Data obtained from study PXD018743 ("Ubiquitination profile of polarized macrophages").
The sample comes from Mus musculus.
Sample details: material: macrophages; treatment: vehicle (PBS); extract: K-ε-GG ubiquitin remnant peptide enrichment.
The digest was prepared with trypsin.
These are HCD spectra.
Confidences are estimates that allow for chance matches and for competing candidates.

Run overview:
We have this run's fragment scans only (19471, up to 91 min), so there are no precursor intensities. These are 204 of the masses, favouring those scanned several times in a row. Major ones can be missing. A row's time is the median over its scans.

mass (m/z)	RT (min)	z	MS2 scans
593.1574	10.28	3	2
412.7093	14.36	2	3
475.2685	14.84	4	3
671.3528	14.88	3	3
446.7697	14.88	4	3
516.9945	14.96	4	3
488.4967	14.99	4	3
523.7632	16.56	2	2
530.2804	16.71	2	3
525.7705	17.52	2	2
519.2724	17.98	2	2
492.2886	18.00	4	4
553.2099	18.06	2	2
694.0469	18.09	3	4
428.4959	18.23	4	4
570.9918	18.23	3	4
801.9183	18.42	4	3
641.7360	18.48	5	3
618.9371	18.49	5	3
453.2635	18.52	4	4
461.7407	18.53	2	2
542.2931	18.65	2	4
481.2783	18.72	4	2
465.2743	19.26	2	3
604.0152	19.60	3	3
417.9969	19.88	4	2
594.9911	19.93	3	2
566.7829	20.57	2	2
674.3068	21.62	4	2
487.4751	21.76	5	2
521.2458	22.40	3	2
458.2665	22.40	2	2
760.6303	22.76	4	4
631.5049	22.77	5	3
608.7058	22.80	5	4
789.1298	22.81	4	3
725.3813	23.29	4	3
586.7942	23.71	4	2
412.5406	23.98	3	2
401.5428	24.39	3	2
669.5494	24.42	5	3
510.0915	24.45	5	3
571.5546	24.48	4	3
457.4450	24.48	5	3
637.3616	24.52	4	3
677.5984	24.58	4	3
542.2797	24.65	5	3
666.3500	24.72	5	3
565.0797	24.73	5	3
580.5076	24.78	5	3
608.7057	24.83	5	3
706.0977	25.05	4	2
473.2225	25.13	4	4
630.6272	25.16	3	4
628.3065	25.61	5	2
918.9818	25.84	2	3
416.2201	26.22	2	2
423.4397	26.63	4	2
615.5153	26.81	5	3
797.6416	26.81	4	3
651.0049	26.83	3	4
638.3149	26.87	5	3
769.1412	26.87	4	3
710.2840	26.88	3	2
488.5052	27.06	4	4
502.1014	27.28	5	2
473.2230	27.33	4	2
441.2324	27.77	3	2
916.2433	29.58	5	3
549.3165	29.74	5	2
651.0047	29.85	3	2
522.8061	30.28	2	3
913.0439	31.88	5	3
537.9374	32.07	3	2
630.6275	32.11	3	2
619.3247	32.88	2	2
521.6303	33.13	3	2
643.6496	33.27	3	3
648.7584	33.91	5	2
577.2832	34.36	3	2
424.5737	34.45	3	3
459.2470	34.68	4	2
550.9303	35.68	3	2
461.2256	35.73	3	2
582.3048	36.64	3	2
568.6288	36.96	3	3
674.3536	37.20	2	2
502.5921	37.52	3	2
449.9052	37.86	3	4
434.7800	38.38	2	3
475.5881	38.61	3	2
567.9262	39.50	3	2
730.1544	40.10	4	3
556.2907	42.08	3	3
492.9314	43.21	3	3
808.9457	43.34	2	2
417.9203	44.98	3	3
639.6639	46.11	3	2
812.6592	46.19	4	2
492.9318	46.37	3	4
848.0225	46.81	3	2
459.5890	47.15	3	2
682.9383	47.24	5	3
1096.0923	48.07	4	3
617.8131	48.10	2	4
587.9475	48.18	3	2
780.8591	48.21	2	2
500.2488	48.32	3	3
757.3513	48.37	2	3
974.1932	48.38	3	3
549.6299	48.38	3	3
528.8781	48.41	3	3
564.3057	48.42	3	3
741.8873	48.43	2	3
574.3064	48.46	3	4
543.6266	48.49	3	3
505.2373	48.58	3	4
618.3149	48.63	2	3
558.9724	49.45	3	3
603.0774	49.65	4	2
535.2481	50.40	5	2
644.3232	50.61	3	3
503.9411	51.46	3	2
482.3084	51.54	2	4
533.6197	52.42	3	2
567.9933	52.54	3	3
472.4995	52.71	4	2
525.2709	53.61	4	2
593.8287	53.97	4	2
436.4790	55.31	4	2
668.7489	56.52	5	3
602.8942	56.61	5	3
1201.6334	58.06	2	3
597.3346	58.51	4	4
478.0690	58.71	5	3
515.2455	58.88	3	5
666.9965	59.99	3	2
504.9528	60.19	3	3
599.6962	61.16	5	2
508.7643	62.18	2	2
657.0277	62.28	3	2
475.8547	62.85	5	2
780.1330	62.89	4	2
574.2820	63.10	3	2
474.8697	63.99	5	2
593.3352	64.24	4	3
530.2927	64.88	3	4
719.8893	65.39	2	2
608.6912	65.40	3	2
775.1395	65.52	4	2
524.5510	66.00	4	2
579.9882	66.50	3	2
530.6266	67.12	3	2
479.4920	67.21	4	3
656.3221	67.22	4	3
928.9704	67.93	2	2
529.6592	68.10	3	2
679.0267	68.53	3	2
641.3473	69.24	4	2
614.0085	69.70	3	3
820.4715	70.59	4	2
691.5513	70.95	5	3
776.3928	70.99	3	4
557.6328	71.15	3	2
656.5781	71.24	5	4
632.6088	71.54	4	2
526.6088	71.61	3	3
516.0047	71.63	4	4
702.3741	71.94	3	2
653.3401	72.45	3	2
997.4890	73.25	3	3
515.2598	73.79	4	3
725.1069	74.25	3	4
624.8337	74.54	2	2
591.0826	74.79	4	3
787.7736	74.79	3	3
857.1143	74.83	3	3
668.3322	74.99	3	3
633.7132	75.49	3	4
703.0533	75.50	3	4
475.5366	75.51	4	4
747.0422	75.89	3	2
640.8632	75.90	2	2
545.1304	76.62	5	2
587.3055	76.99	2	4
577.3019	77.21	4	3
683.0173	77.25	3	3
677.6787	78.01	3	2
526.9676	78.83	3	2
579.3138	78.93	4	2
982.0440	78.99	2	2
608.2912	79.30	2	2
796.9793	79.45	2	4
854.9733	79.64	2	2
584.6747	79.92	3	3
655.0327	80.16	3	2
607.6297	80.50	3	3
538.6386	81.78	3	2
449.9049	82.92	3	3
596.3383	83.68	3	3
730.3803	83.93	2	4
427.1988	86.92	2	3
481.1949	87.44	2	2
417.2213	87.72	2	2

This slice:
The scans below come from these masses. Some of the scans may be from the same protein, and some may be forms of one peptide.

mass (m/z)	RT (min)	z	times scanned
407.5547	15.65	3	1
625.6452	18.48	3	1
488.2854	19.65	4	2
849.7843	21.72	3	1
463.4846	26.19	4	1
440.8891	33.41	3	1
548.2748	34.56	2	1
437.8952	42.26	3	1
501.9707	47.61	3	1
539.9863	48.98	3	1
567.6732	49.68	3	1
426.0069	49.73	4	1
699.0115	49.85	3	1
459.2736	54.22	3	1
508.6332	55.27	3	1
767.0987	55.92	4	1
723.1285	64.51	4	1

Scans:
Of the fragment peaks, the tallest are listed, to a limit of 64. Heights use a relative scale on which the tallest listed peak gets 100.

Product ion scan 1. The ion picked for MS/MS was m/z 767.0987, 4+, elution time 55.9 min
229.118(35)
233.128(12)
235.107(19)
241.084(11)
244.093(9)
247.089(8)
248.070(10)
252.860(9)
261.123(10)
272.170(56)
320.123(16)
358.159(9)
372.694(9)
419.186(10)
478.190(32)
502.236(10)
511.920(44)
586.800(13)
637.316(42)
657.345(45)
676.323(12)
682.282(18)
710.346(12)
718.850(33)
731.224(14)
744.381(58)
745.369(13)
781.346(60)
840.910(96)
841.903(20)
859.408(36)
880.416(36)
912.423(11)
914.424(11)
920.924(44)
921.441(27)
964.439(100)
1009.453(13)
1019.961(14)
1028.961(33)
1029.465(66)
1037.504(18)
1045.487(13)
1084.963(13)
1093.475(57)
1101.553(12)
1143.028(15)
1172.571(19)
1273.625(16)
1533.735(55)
Fragment matches: internal VE = 229.12; internal PY-28 = 233.13; b2 = 235.11; internal QD = 244.09; internal SC[Carbamidomethyl] = 248.07; internal PY = 261.12; y2 = 272.17; internal DFG = 320.12; internal VEE = 358.16; y6(2+) = 372.69; b4 = 478.19; y12(3+) = 511.92; y9(2+) = 586.80; y10(2+) = 637.32; y5 = 657.35; b6 = 682.28; y11-17(2+) = 710.35; y11(2+) = 718.85; y6 = 744.38; b7 = 781.35; y13(2+) = 840.91; y7 = 859.41; b8 = 880.42; y14-17(2+) = 912.42; y14(2+) = 920.92; y15(2+) = 964.44; b9 = 1009.45; y16-18(2+) = 1019.96; y16(2+) = 1028.96; y16(2+) iso1 = 1029.47; y17-17(2+) = 1084.96; y17(2+) = 1093.48; y8 = 1101.55; y18(2+) = 1143.03; y9 = 1172.57; y10 = 1273.63; y12 = 1533.74
Peptide: YAQDFGVVEESC[Carbamidomethyl]FPYTAK[GG]DSPC[Carbamidomethyl]KPR (0.99)
Protein: Dipeptidyl peptidase 1 (Ctsc, P97821)

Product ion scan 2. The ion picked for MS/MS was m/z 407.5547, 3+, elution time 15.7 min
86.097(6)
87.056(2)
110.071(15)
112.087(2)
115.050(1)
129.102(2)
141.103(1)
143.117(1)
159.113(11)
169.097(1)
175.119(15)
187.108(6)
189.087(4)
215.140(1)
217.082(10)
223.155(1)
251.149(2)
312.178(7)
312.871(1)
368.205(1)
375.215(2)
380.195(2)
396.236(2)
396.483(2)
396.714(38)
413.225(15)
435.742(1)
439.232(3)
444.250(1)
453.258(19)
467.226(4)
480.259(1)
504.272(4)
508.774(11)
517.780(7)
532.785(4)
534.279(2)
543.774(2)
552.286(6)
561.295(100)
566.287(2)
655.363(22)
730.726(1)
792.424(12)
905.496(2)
Fragment matches: Imm-L/I = 86.10; Imm-H = 110.07; Imm-R-17 = 112.09; a2 = 159.11; b2-18 = 169.10; y1 = 175.12; b2 = 187.11; internal SE-28 = 189.09; internal SE = 217.08; internal LH-28 = 223.16; internal LH = 251.15; y2 = 312.18; internal ELH = 380.20; y5(2+) = 396.71; y3 = 413.23; y6-18(2+) = 444.25; y6(2+) = 453.26; internal SELH = 467.23; y7-18(2+) = 508.77; y7(2+) = 517.78; y8-18(2+) = 552.29; y8(2+) = 561.30; b5 = 566.29; y4 = 655.36; y5 = 792.42
Peptide: VSELHK[GG]THR (0.99)
Protein: Band 4.1-like protein 2 (Epb41l2, O70318)

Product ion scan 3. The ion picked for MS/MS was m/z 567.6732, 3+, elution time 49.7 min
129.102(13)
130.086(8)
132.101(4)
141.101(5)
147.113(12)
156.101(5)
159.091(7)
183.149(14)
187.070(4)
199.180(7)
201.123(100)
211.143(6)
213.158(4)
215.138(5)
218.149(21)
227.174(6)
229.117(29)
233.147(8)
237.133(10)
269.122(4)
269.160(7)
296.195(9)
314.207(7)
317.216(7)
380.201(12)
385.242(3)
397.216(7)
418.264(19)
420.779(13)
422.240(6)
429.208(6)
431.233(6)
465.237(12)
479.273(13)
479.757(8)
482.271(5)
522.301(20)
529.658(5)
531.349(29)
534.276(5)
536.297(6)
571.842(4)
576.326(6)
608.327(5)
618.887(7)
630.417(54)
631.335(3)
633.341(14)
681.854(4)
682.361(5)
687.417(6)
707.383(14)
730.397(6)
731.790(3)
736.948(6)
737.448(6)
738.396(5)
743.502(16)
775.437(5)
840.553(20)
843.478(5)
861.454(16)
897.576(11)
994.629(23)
Fragment matches: y1-18 = 129.10; y1-17 = 130.09; y1 = 147.11; internal PI-28 = 183.15; a2 = 201.12; internal PI = 211.14; internal IV = 213.16; internal LT = 215.14; y2 = 218.15; b2 = 229.12; internal VH = 237.13; internal VLT-18 = 296.20; internal VLT = 314.21; y3 = 317.22; internal HK[GG] = 380.20; internal LTVA = 385.24; internal K[GG]PG = 397.22; y4 = 418.26; y8(2+) = 420.78; b7(2+) = 431.23; internal VHK[GG] = 479.27; b8(2+) = 479.76; y5 = 531.35; internal HK[GG]PG = 534.28; b9(2+) = 536.30; internal VHK[GG]P = 576.33; y11(2+) = 618.89; y6 = 630.42; y12(2+) = 687.42; b5 = 707.38; y13(2+) = 736.95; y13(2+) iso1 = 737.45; y7 = 743.50; y8 = 840.55; b7 = 861.45; y9 = 897.58; y10 = 994.63
Peptide: DIVHK[GG]PGPIVLTVAK (0.99)
Protein: Segment polarity protein dishevelled homolog DVL-2 (Dvl2, Q60838)

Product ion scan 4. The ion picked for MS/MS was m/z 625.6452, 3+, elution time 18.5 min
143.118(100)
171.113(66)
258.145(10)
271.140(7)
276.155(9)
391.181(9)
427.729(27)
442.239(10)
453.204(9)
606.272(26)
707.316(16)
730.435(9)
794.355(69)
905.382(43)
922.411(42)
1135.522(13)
Fragment matches: a2 = 143.12; b2 = 171.11; y2-18 = 258.15; y2 = 276.16; y3 = 391.18; b7(2+) = 427.73; internal AK[GG]Q = 442.24; y5 = 606.27; y6 = 707.32; y7 = 794.36; y8-17 = 905.38; y8 = 922.41; y10 = 1135.52
Peptide: AVAK[GG]QQNVQSTSQDEK (0.99)
Protein: WASH complex subunit 4 (Washc4, Q3UMB9)

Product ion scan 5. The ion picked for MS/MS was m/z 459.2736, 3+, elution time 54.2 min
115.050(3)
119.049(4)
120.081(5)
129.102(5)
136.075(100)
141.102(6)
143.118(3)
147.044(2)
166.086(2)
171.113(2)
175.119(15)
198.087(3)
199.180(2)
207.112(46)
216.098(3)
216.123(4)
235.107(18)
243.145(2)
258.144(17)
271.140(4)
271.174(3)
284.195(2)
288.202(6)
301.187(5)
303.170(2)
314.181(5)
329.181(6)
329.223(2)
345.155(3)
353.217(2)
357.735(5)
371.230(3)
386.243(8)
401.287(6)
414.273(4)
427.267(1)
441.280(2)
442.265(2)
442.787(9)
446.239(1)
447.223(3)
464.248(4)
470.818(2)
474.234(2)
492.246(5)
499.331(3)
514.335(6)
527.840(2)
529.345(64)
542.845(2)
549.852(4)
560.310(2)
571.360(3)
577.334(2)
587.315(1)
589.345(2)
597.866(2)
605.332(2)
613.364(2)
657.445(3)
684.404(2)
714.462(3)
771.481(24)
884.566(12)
Fragment matches: Imm-Y = 136.08; internal GL-28 = 143.12; internal GL = 171.11; y1 = 175.12; internal ASG-18 = 198.09; a2 = 207.11; internal ASG = 216.10; b2 = 235.11; internal SGL = 258.14; y2-17 = 271.17; internal GLL = 284.20; y2 = 288.20; internal K[GG]A = 314.18; internal ASGL = 329.18; internal SGLL = 371.23; y6(2+) = 386.24; y3 = 401.29; internal LK[GG]A = 427.27; y4-17 = 441.28; y7(2+) = 442.79; a5 = 464.25; b5-18 = 474.23; b5 = 492.25; y8(2+) = 499.33; y9(2+) = 527.84; y5 = 529.35; y10(2+) = 571.36; a6 = 577.33; b6-18 = 587.32; y11-18(2+) = 597.87; b6 = 605.33; y6 = 771.48; y7 = 884.57
Peptide: YASGLLK[GG]AGLIR (0.99)
Protein: Segment polarity protein dishevelled homolog DVL-2 (Dvl2, Q60838)

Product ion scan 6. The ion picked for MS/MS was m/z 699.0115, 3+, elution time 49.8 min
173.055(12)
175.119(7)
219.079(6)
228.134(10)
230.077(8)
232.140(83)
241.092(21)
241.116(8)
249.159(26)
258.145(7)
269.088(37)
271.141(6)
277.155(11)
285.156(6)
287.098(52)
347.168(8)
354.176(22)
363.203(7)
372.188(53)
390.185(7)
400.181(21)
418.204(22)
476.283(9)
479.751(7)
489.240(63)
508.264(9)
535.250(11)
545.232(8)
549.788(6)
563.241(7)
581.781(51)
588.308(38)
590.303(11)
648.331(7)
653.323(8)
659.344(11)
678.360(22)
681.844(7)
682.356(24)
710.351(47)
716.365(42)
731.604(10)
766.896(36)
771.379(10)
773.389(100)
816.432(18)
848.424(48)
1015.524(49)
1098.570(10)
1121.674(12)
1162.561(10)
Fragment matches: b2 = 173.06; y1 = 175.12; internal GGI = 228.13; b3 = 230.08; y2 = 232.14; internal IY-28 = 249.16; internal IGS = 258.15; b4-18 = 269.09; internal IY = 277.16; internal GGAV = 285.16; b4 = 287.10; y3 = 347.17; a5 = 372.19; b5 = 400.18; y4 = 418.20; y5 = 489.24; y10(2+) = 508.26; a6 = 535.25; b6-18 = 545.23; y11-64(2+) = 549.79; b6 = 563.24; y11(2+) = 581.78; y6 = 588.31; y7 = 659.34; y13(2+) = 681.84; y14(2+) = 710.35; y8 = 716.37; y15(2+) = 766.90; y9 = 773.39; y16(2+) = 848.42; y10 = 1015.52; y11 = 1162.56
Peptide: GDGGIYIGSIM[Oxidation]K[GG]GGAVAADGR (0.99)
Protein: Segment polarity protein dishevelled homolog DVL-2 (Dvl2, Q60838) (or a close relative)

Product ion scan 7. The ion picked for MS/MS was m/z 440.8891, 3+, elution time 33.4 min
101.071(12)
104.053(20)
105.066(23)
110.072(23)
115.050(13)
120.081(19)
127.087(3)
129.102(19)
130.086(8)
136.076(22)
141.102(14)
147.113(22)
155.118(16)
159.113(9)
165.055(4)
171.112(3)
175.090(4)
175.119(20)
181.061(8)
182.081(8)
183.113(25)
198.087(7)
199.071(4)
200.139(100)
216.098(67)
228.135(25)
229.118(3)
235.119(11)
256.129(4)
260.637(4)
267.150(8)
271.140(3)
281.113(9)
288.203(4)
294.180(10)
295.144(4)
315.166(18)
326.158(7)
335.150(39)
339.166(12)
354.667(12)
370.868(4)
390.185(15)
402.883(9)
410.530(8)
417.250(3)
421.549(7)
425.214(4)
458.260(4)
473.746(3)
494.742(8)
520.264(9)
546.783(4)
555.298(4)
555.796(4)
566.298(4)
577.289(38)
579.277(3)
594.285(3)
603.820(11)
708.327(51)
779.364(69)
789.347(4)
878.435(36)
Fragment matches: Imm-Q = 101.07; Imm-M = 104.05; internal VA = 171.11; y1 = 175.12; internal SQ-18 = 198.09; a2 = 200.14; internal SQ = 216.10; b2 = 228.14; b3 = 315.17; y2 = 335.15; y4(2+) = 354.67; y5(2+) = 390.19; b4-18 = 425.21; y3 = 577.29; y4 = 708.33; y5 = 779.36; y6 = 878.44
Peptide: NLSQVAMK[GG]C[Carbamidomethyl]R (0.99)
Protein: Diamine acetyltransferase 1 (Sat1, P48026)

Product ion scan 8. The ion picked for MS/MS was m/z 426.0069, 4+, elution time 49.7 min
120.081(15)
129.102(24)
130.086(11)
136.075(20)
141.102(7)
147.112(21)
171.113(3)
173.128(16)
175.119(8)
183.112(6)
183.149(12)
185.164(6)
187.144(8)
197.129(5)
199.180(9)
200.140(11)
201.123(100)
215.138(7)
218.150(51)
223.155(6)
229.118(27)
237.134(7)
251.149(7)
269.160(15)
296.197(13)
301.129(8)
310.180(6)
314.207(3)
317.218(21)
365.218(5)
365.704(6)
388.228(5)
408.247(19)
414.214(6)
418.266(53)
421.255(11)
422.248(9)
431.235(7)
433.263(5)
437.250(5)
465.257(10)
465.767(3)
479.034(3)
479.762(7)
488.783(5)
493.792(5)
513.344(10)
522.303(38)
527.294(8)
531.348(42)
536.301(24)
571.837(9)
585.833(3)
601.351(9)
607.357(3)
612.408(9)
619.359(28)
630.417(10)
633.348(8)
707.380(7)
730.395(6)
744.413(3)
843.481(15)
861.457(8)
Same neutral mass as scan 3, at another charge and at about the same time. The peaks in common include that scan's b8(2+), b9(2+), y1, y2, y3, y4, y5 and y6.
Fragment matches: y1-18 = 129.10; y1-17 = 130.09; y1 = 147.11; internal VA = 171.11; internal LT-28 = 187.14; internal LT-18 = 197.13; y2-18 = 200.14; a2 = 201.12; internal LT = 215.14; y2 = 218.15; b2 = 229.12; internal VH = 237.13; internal VLT-18 = 296.20; internal VLT = 314.21; y3 = 317.22; internal PGPI = 365.22; y4 = 418.27; b7(2+) = 431.24; b8(2+) = 479.76; y5-18 = 513.34; b9-18(2+) = 527.29; y5 = 531.35; b9(2+) = 536.30; b10(2+) = 585.83; y6-18 = 612.41; y6 = 630.42; b5 = 707.38; b7 = 861.46
Peptide: DIVHK[GG]PGPIVLTVAK (0.99)
Protein: Segment polarity protein dishevelled homolog DVL-2 (Dvl2, Q60838)

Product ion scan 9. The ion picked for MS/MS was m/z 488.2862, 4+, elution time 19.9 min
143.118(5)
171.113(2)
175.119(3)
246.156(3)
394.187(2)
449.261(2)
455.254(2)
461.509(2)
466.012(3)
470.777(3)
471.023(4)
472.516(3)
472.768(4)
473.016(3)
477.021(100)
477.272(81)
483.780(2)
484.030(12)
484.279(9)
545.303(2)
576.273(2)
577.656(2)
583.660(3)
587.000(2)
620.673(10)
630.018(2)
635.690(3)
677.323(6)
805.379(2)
Fragment matches: none
Peptide: unknown

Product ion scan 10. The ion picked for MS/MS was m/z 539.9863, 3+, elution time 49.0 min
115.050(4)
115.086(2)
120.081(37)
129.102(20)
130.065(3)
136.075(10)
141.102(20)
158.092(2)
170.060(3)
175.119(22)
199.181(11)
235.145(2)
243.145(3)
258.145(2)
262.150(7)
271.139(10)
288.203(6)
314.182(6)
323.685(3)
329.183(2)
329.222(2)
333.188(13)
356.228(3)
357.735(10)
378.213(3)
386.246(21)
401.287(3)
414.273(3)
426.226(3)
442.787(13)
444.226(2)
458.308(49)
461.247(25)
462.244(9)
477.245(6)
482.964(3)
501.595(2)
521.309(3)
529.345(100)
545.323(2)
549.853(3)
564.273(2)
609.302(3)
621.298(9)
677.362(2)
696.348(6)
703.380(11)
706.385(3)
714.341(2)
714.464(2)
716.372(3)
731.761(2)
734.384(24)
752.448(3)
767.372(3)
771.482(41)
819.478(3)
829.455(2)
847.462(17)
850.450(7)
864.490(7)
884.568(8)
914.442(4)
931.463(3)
Relative to scan 5, the neutral mass is about 242.14 Da heavier. The peaks in common include that scan's y1, y2, y3, y5, y6, y6(2+), y7 and y7(2+). Shifted by that mass: that scan's b2 to 477.25 (b3 here), b5 to 734.38 (b6 here), b6 to 847.46 (b7 here).
Fragment matches: Imm-Y = 136.08; y1-17 = 158.09; y1 = 175.12; internal SGL = 258.15; y2 = 288.20; internal K[GG]A = 314.18; internal ASGL = 329.18; internal LK[GG] = 356.23; a2 = 378.21; y6(2+) = 386.25; y3 = 401.29; y7(2+) = 442.79; y4 = 458.31; b3 = 477.25; y5 = 529.35; b4 = 564.27; b5 = 621.30; a6 = 706.39; b6-18 = 716.37; b6 = 734.38; y6 = 771.48; b7-18 = 829.46; b7 = 847.46; y7 = 884.57
Peptide: K[GG]YASGLLK[GG]AGLIR (0.70)
Protein: Segment polarity protein dishevelled homolog DVL-2 (Dvl2, Q60838), if the peptide is right

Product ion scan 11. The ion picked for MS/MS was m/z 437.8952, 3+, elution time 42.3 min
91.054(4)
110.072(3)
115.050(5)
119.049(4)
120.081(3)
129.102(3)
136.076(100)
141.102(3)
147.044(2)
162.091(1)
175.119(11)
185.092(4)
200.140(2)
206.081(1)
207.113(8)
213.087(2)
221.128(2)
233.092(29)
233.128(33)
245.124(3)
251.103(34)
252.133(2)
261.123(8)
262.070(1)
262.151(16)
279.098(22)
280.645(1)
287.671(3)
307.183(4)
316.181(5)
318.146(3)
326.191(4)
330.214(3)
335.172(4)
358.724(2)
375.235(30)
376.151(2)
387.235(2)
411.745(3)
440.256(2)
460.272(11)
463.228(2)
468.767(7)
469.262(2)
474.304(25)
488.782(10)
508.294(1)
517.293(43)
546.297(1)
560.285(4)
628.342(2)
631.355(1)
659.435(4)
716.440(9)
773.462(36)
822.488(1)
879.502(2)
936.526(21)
Fragment matches: Imm-Y = 136.08; y1 = 175.12; internal DP-28 = 185.09; internal DP = 213.09; internal PY-28 = 233.13; y2-17 = 245.12; a2 = 251.10; internal PY = 261.12; y2 = 262.15; b2 = 279.10; internal PYG = 318.15; y5(2+) = 358.72; y3 = 375.24; b3 = 376.15; y6(2+) = 387.24; internal YGK[GG] = 463.23; y7(2+) = 468.77; y4 = 474.30; y8(2+) = 517.29; internal PYGK[GG] = 560.29; y5 = 716.44; y6 = 773.46; y7 = 936.53
Peptide: YDPYGK[GG]VLSR (0.99)
Protein: 2-(3-amino-3-carboxypropyl)histidine synthase subunit 1 (Dph1, Q5NCQ5)

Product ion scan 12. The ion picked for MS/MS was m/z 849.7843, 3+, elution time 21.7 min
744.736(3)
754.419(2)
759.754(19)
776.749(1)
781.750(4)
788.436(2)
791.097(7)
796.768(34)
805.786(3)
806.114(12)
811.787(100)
Fragment matches: none
Peptide: no reliable match

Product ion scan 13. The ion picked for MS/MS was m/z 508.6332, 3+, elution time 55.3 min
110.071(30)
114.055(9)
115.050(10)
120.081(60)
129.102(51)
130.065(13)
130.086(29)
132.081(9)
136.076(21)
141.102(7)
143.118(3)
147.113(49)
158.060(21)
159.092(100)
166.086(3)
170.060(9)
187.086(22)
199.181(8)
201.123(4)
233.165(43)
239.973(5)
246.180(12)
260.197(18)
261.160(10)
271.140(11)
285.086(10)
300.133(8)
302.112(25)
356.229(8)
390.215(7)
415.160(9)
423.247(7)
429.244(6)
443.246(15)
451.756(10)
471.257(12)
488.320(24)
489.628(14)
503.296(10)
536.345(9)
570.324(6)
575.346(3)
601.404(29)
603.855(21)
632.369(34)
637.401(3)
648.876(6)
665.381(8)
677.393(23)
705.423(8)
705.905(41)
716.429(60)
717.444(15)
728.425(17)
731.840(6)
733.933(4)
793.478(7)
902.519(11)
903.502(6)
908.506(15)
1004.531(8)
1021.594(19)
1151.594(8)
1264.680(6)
Fragment matches: Imm-F = 120.08; y1-18 = 129.10; y1-17 = 130.09; Imm-Y = 136.08; y1 = 147.11; a2 = 233.17; y2 = 260.20; b2 = 261.16; internal K[GG]ID = 471.26; b3 = 503.30; y4 = 536.35; y9(2+) = 632.37; y5 = 665.38; y10(2+) = 705.91; y6 = 793.48; y7 = 908.51; y8 = 1021.59; b8 = 1151.59; b9 = 1264.68
Peptide: LFK[GG]IDKEYLLK (0.99)
Protein: Diamine acetyltransferase 1 (Sat1, P48026)

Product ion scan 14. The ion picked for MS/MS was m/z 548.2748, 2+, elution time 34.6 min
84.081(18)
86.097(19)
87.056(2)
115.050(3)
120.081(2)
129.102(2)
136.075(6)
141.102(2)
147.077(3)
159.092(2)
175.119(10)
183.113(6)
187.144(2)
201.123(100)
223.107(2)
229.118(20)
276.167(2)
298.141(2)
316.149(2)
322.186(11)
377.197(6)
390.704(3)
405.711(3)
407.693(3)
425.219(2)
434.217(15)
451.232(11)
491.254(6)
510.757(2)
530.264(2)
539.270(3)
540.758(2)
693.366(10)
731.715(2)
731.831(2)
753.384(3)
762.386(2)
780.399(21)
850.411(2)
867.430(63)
Fragment matches: Imm-L/I = 86.10; Imm-F = 120.08; y1 = 175.12; a2 = 201.12; b2 = 229.12; b3-18 = 298.14; b3 = 316.15; y2 = 322.19; y5(2+) = 390.70; y6(2+) = 434.22; y3 = 451.23; parent-18(2+) = 539.27; y4 = 693.37; y5-18 = 762.39; y5 = 780.40; y6-17 = 850.41; y6 = 867.43
Peptide: DLSSK[GG]EFR (0.99)
Protein: G/T mismatch-specific thymine DNA glycosylase (Tdg, P56581)

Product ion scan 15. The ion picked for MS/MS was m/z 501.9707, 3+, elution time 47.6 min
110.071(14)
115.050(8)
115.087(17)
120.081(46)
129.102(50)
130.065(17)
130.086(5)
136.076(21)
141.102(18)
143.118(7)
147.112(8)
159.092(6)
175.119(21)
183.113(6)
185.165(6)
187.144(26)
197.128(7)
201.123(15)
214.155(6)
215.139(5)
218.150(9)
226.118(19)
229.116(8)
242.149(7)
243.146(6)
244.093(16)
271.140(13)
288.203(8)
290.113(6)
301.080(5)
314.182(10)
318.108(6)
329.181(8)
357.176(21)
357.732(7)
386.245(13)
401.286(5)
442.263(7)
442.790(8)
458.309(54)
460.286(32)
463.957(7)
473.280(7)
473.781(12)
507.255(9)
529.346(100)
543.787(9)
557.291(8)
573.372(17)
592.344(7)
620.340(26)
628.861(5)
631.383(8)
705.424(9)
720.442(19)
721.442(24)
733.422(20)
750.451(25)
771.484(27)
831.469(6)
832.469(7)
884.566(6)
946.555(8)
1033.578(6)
Against scan 5, this peptide measures about 128.09 Da heavier. Shared peaks include scan 5's y1, y2, y3, y5, y6, y6(2+), y7 and y7(2+). Moved by the same mass: that scan's b5 to 620.34 (b6 here), b6 to 733.42 (b7 here).
Fragment matches: Imm-Y = 136.08; y1 = 175.12; internal AGL = 242.15; y2 = 288.20; internal ASGL = 329.18; y6(2+) = 386.25; y3 = 401.29; y7(2+) = 442.79; y4 = 458.31; b5 = 507.26; y5 = 529.35; a6 = 592.34; b6 = 620.34; b7 = 733.42; y6 = 771.48; y7 = 884.57
Peptide: KYASGLLK[GG]AGLIR (0.99)
Protein: Segment polarity protein dishevelled homolog DVL-2 (Dvl2, Q60838)

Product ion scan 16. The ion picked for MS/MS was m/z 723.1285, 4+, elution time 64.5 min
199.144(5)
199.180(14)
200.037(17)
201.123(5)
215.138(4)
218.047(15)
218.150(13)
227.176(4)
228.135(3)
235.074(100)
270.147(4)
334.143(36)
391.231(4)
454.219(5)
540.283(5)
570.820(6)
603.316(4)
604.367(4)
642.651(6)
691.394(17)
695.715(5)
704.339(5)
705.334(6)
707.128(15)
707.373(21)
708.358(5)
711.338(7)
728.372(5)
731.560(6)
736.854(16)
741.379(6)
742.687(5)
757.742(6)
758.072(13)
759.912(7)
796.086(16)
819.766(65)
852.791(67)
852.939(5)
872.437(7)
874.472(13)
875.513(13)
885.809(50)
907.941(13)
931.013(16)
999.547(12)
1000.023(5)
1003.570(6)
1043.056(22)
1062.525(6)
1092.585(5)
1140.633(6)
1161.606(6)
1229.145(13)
Fragment matches: internal VV = 199.14; y2-17 = 201.12; internal IT = 215.14; y2 = 218.15; b2 = 235.07; b3 = 334.14; y11(2+) = 570.82; y6 = 604.37; y7 = 691.39; y19(3+) = 695.72; parent-64(4+) = 707.13; parent-64(4+) iso1 = 707.37; b8-64 = 741.38; y21(3+) = 757.74; y21(3+) iso1 = 758.07; y14(2+) = 759.91; y22(3+) = 796.09; y23(3+) = 819.77; y24(3+) = 852.79; y16(2+) = 874.47; y9 = 875.51; y25(3+) = 885.81; y17(2+) = 931.01; y18(2+) = 999.55; y10 = 1003.57; y19(2+) = 1043.06; y20(2+) = 1092.59; y11 = 1140.63; y23(2+) = 1229.15
Peptide: SM[Oxidation]VVADSVSHITQHLQHQALSSISVAK (0.99)
Protein: WASH complex subunit 4 (Washc4, Q3UMB9)

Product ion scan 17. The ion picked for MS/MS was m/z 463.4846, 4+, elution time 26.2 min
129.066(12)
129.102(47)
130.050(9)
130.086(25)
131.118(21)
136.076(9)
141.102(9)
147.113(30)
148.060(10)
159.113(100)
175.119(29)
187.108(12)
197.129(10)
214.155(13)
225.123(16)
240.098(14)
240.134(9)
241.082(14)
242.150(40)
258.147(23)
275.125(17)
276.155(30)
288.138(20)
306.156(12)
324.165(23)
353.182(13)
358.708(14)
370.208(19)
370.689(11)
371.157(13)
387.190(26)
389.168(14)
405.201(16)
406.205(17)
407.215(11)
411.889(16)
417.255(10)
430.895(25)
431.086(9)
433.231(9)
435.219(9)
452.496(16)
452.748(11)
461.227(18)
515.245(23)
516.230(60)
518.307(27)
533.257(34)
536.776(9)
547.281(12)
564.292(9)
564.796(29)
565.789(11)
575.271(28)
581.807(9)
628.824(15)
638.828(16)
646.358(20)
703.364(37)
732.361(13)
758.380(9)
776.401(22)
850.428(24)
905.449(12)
Fragment matches: y1-18 = 129.10; y1-17 = 130.09; y1 = 147.11; a2 = 159.11; b2 = 187.11; internal IQ-28 = 214.16; internal IQ = 242.15; y2-18 = 258.15; internal HH = 275.13; y2 = 276.16; b5(2+) = 288.14; b3-18 = 306.16; b3 = 324.17; y3-18 = 387.19; internal HHN = 389.17; y3 = 405.20; a4 = 433.23; b4 = 461.23; y4-18 = 515.25; y4-17 = 516.23; y4 = 533.26; b5 = 575.27; y10(2+) = 638.83; y6 = 703.36; y7 = 850.43
Peptide: SVHHNPSK[GG]FGIQEEK (0.99)
Protein: WASH complex subunit 4 (Washc4, Q3UMB9)

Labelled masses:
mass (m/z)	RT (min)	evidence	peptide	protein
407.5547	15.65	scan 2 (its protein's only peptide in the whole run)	VSELHK[GG]THR	Epb41l2 (rests on one peptide)
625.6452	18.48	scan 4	AVAK[GG]QQNVQSTSQDEK	Washc4
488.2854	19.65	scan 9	unknown	-
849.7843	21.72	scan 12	unknown	-
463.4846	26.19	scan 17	SVHHNPSK[GG]FGIQEEK	Washc4
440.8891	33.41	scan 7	NLSQVAMK[GG]C[Carbamidomethyl]R	Sat1
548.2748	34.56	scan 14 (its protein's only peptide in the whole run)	DLSSK[GG]EFR	Tdg (rests on one peptide)
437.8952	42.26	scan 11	YDPYGK[GG]VLSR	Dph1
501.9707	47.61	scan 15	KYASGLLK[GG]AGLIR	Dvl2
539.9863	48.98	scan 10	K[GG]YASGLLK[GG]AGLIR (uncertain)	Dvl2, if the peptide is right
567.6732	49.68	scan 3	DIVHK[GG]PGPIVLTVAK	Dvl2
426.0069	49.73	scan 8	DIVHK[GG]PGPIVLTVAK	Dvl2
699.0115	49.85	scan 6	GDGGIYIGSIM[Oxidation]K[GG]GGAVAADGR	Dvl2 (or a close relative)
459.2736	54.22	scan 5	YASGLLK[GG]AGLIR	Dvl2
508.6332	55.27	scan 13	LFK[GG]IDKEYLLK	Sat1
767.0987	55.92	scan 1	YAQDFGVVEESC[Carbamidomethyl]FPYTAK[GG]DSPC[Carbamidomethyl]KPR	Ctsc
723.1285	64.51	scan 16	SM[Oxidation]VVADSVSHITQHLQHQALSSISVAK	Washc4

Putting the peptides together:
- Scans 3, 5, 6, 8 and 15: 4 peptides of Segment polarity protein dishevelled homolog DVL-2 (Dvl2, Q60838). These scans cover residues 290-310, 339-353 and 477-489 of its 736 residues. 1 of the peptides could also come from a close relative. Scan 10 may belong here too.
- Scans 4, 16 and 17: 3 peptides of WASH complex subunit 4 (Washc4, Q3UMB9). These scans cover residues 226-240, 494-520 and 1086-1101 of its 1173 residues.
- Scans 7 and 13: 2 peptides of Diamine acetyltransferase 1 (Sat1, P48026). These scans cover residues 112-121 and 156-166 of its 171 residues.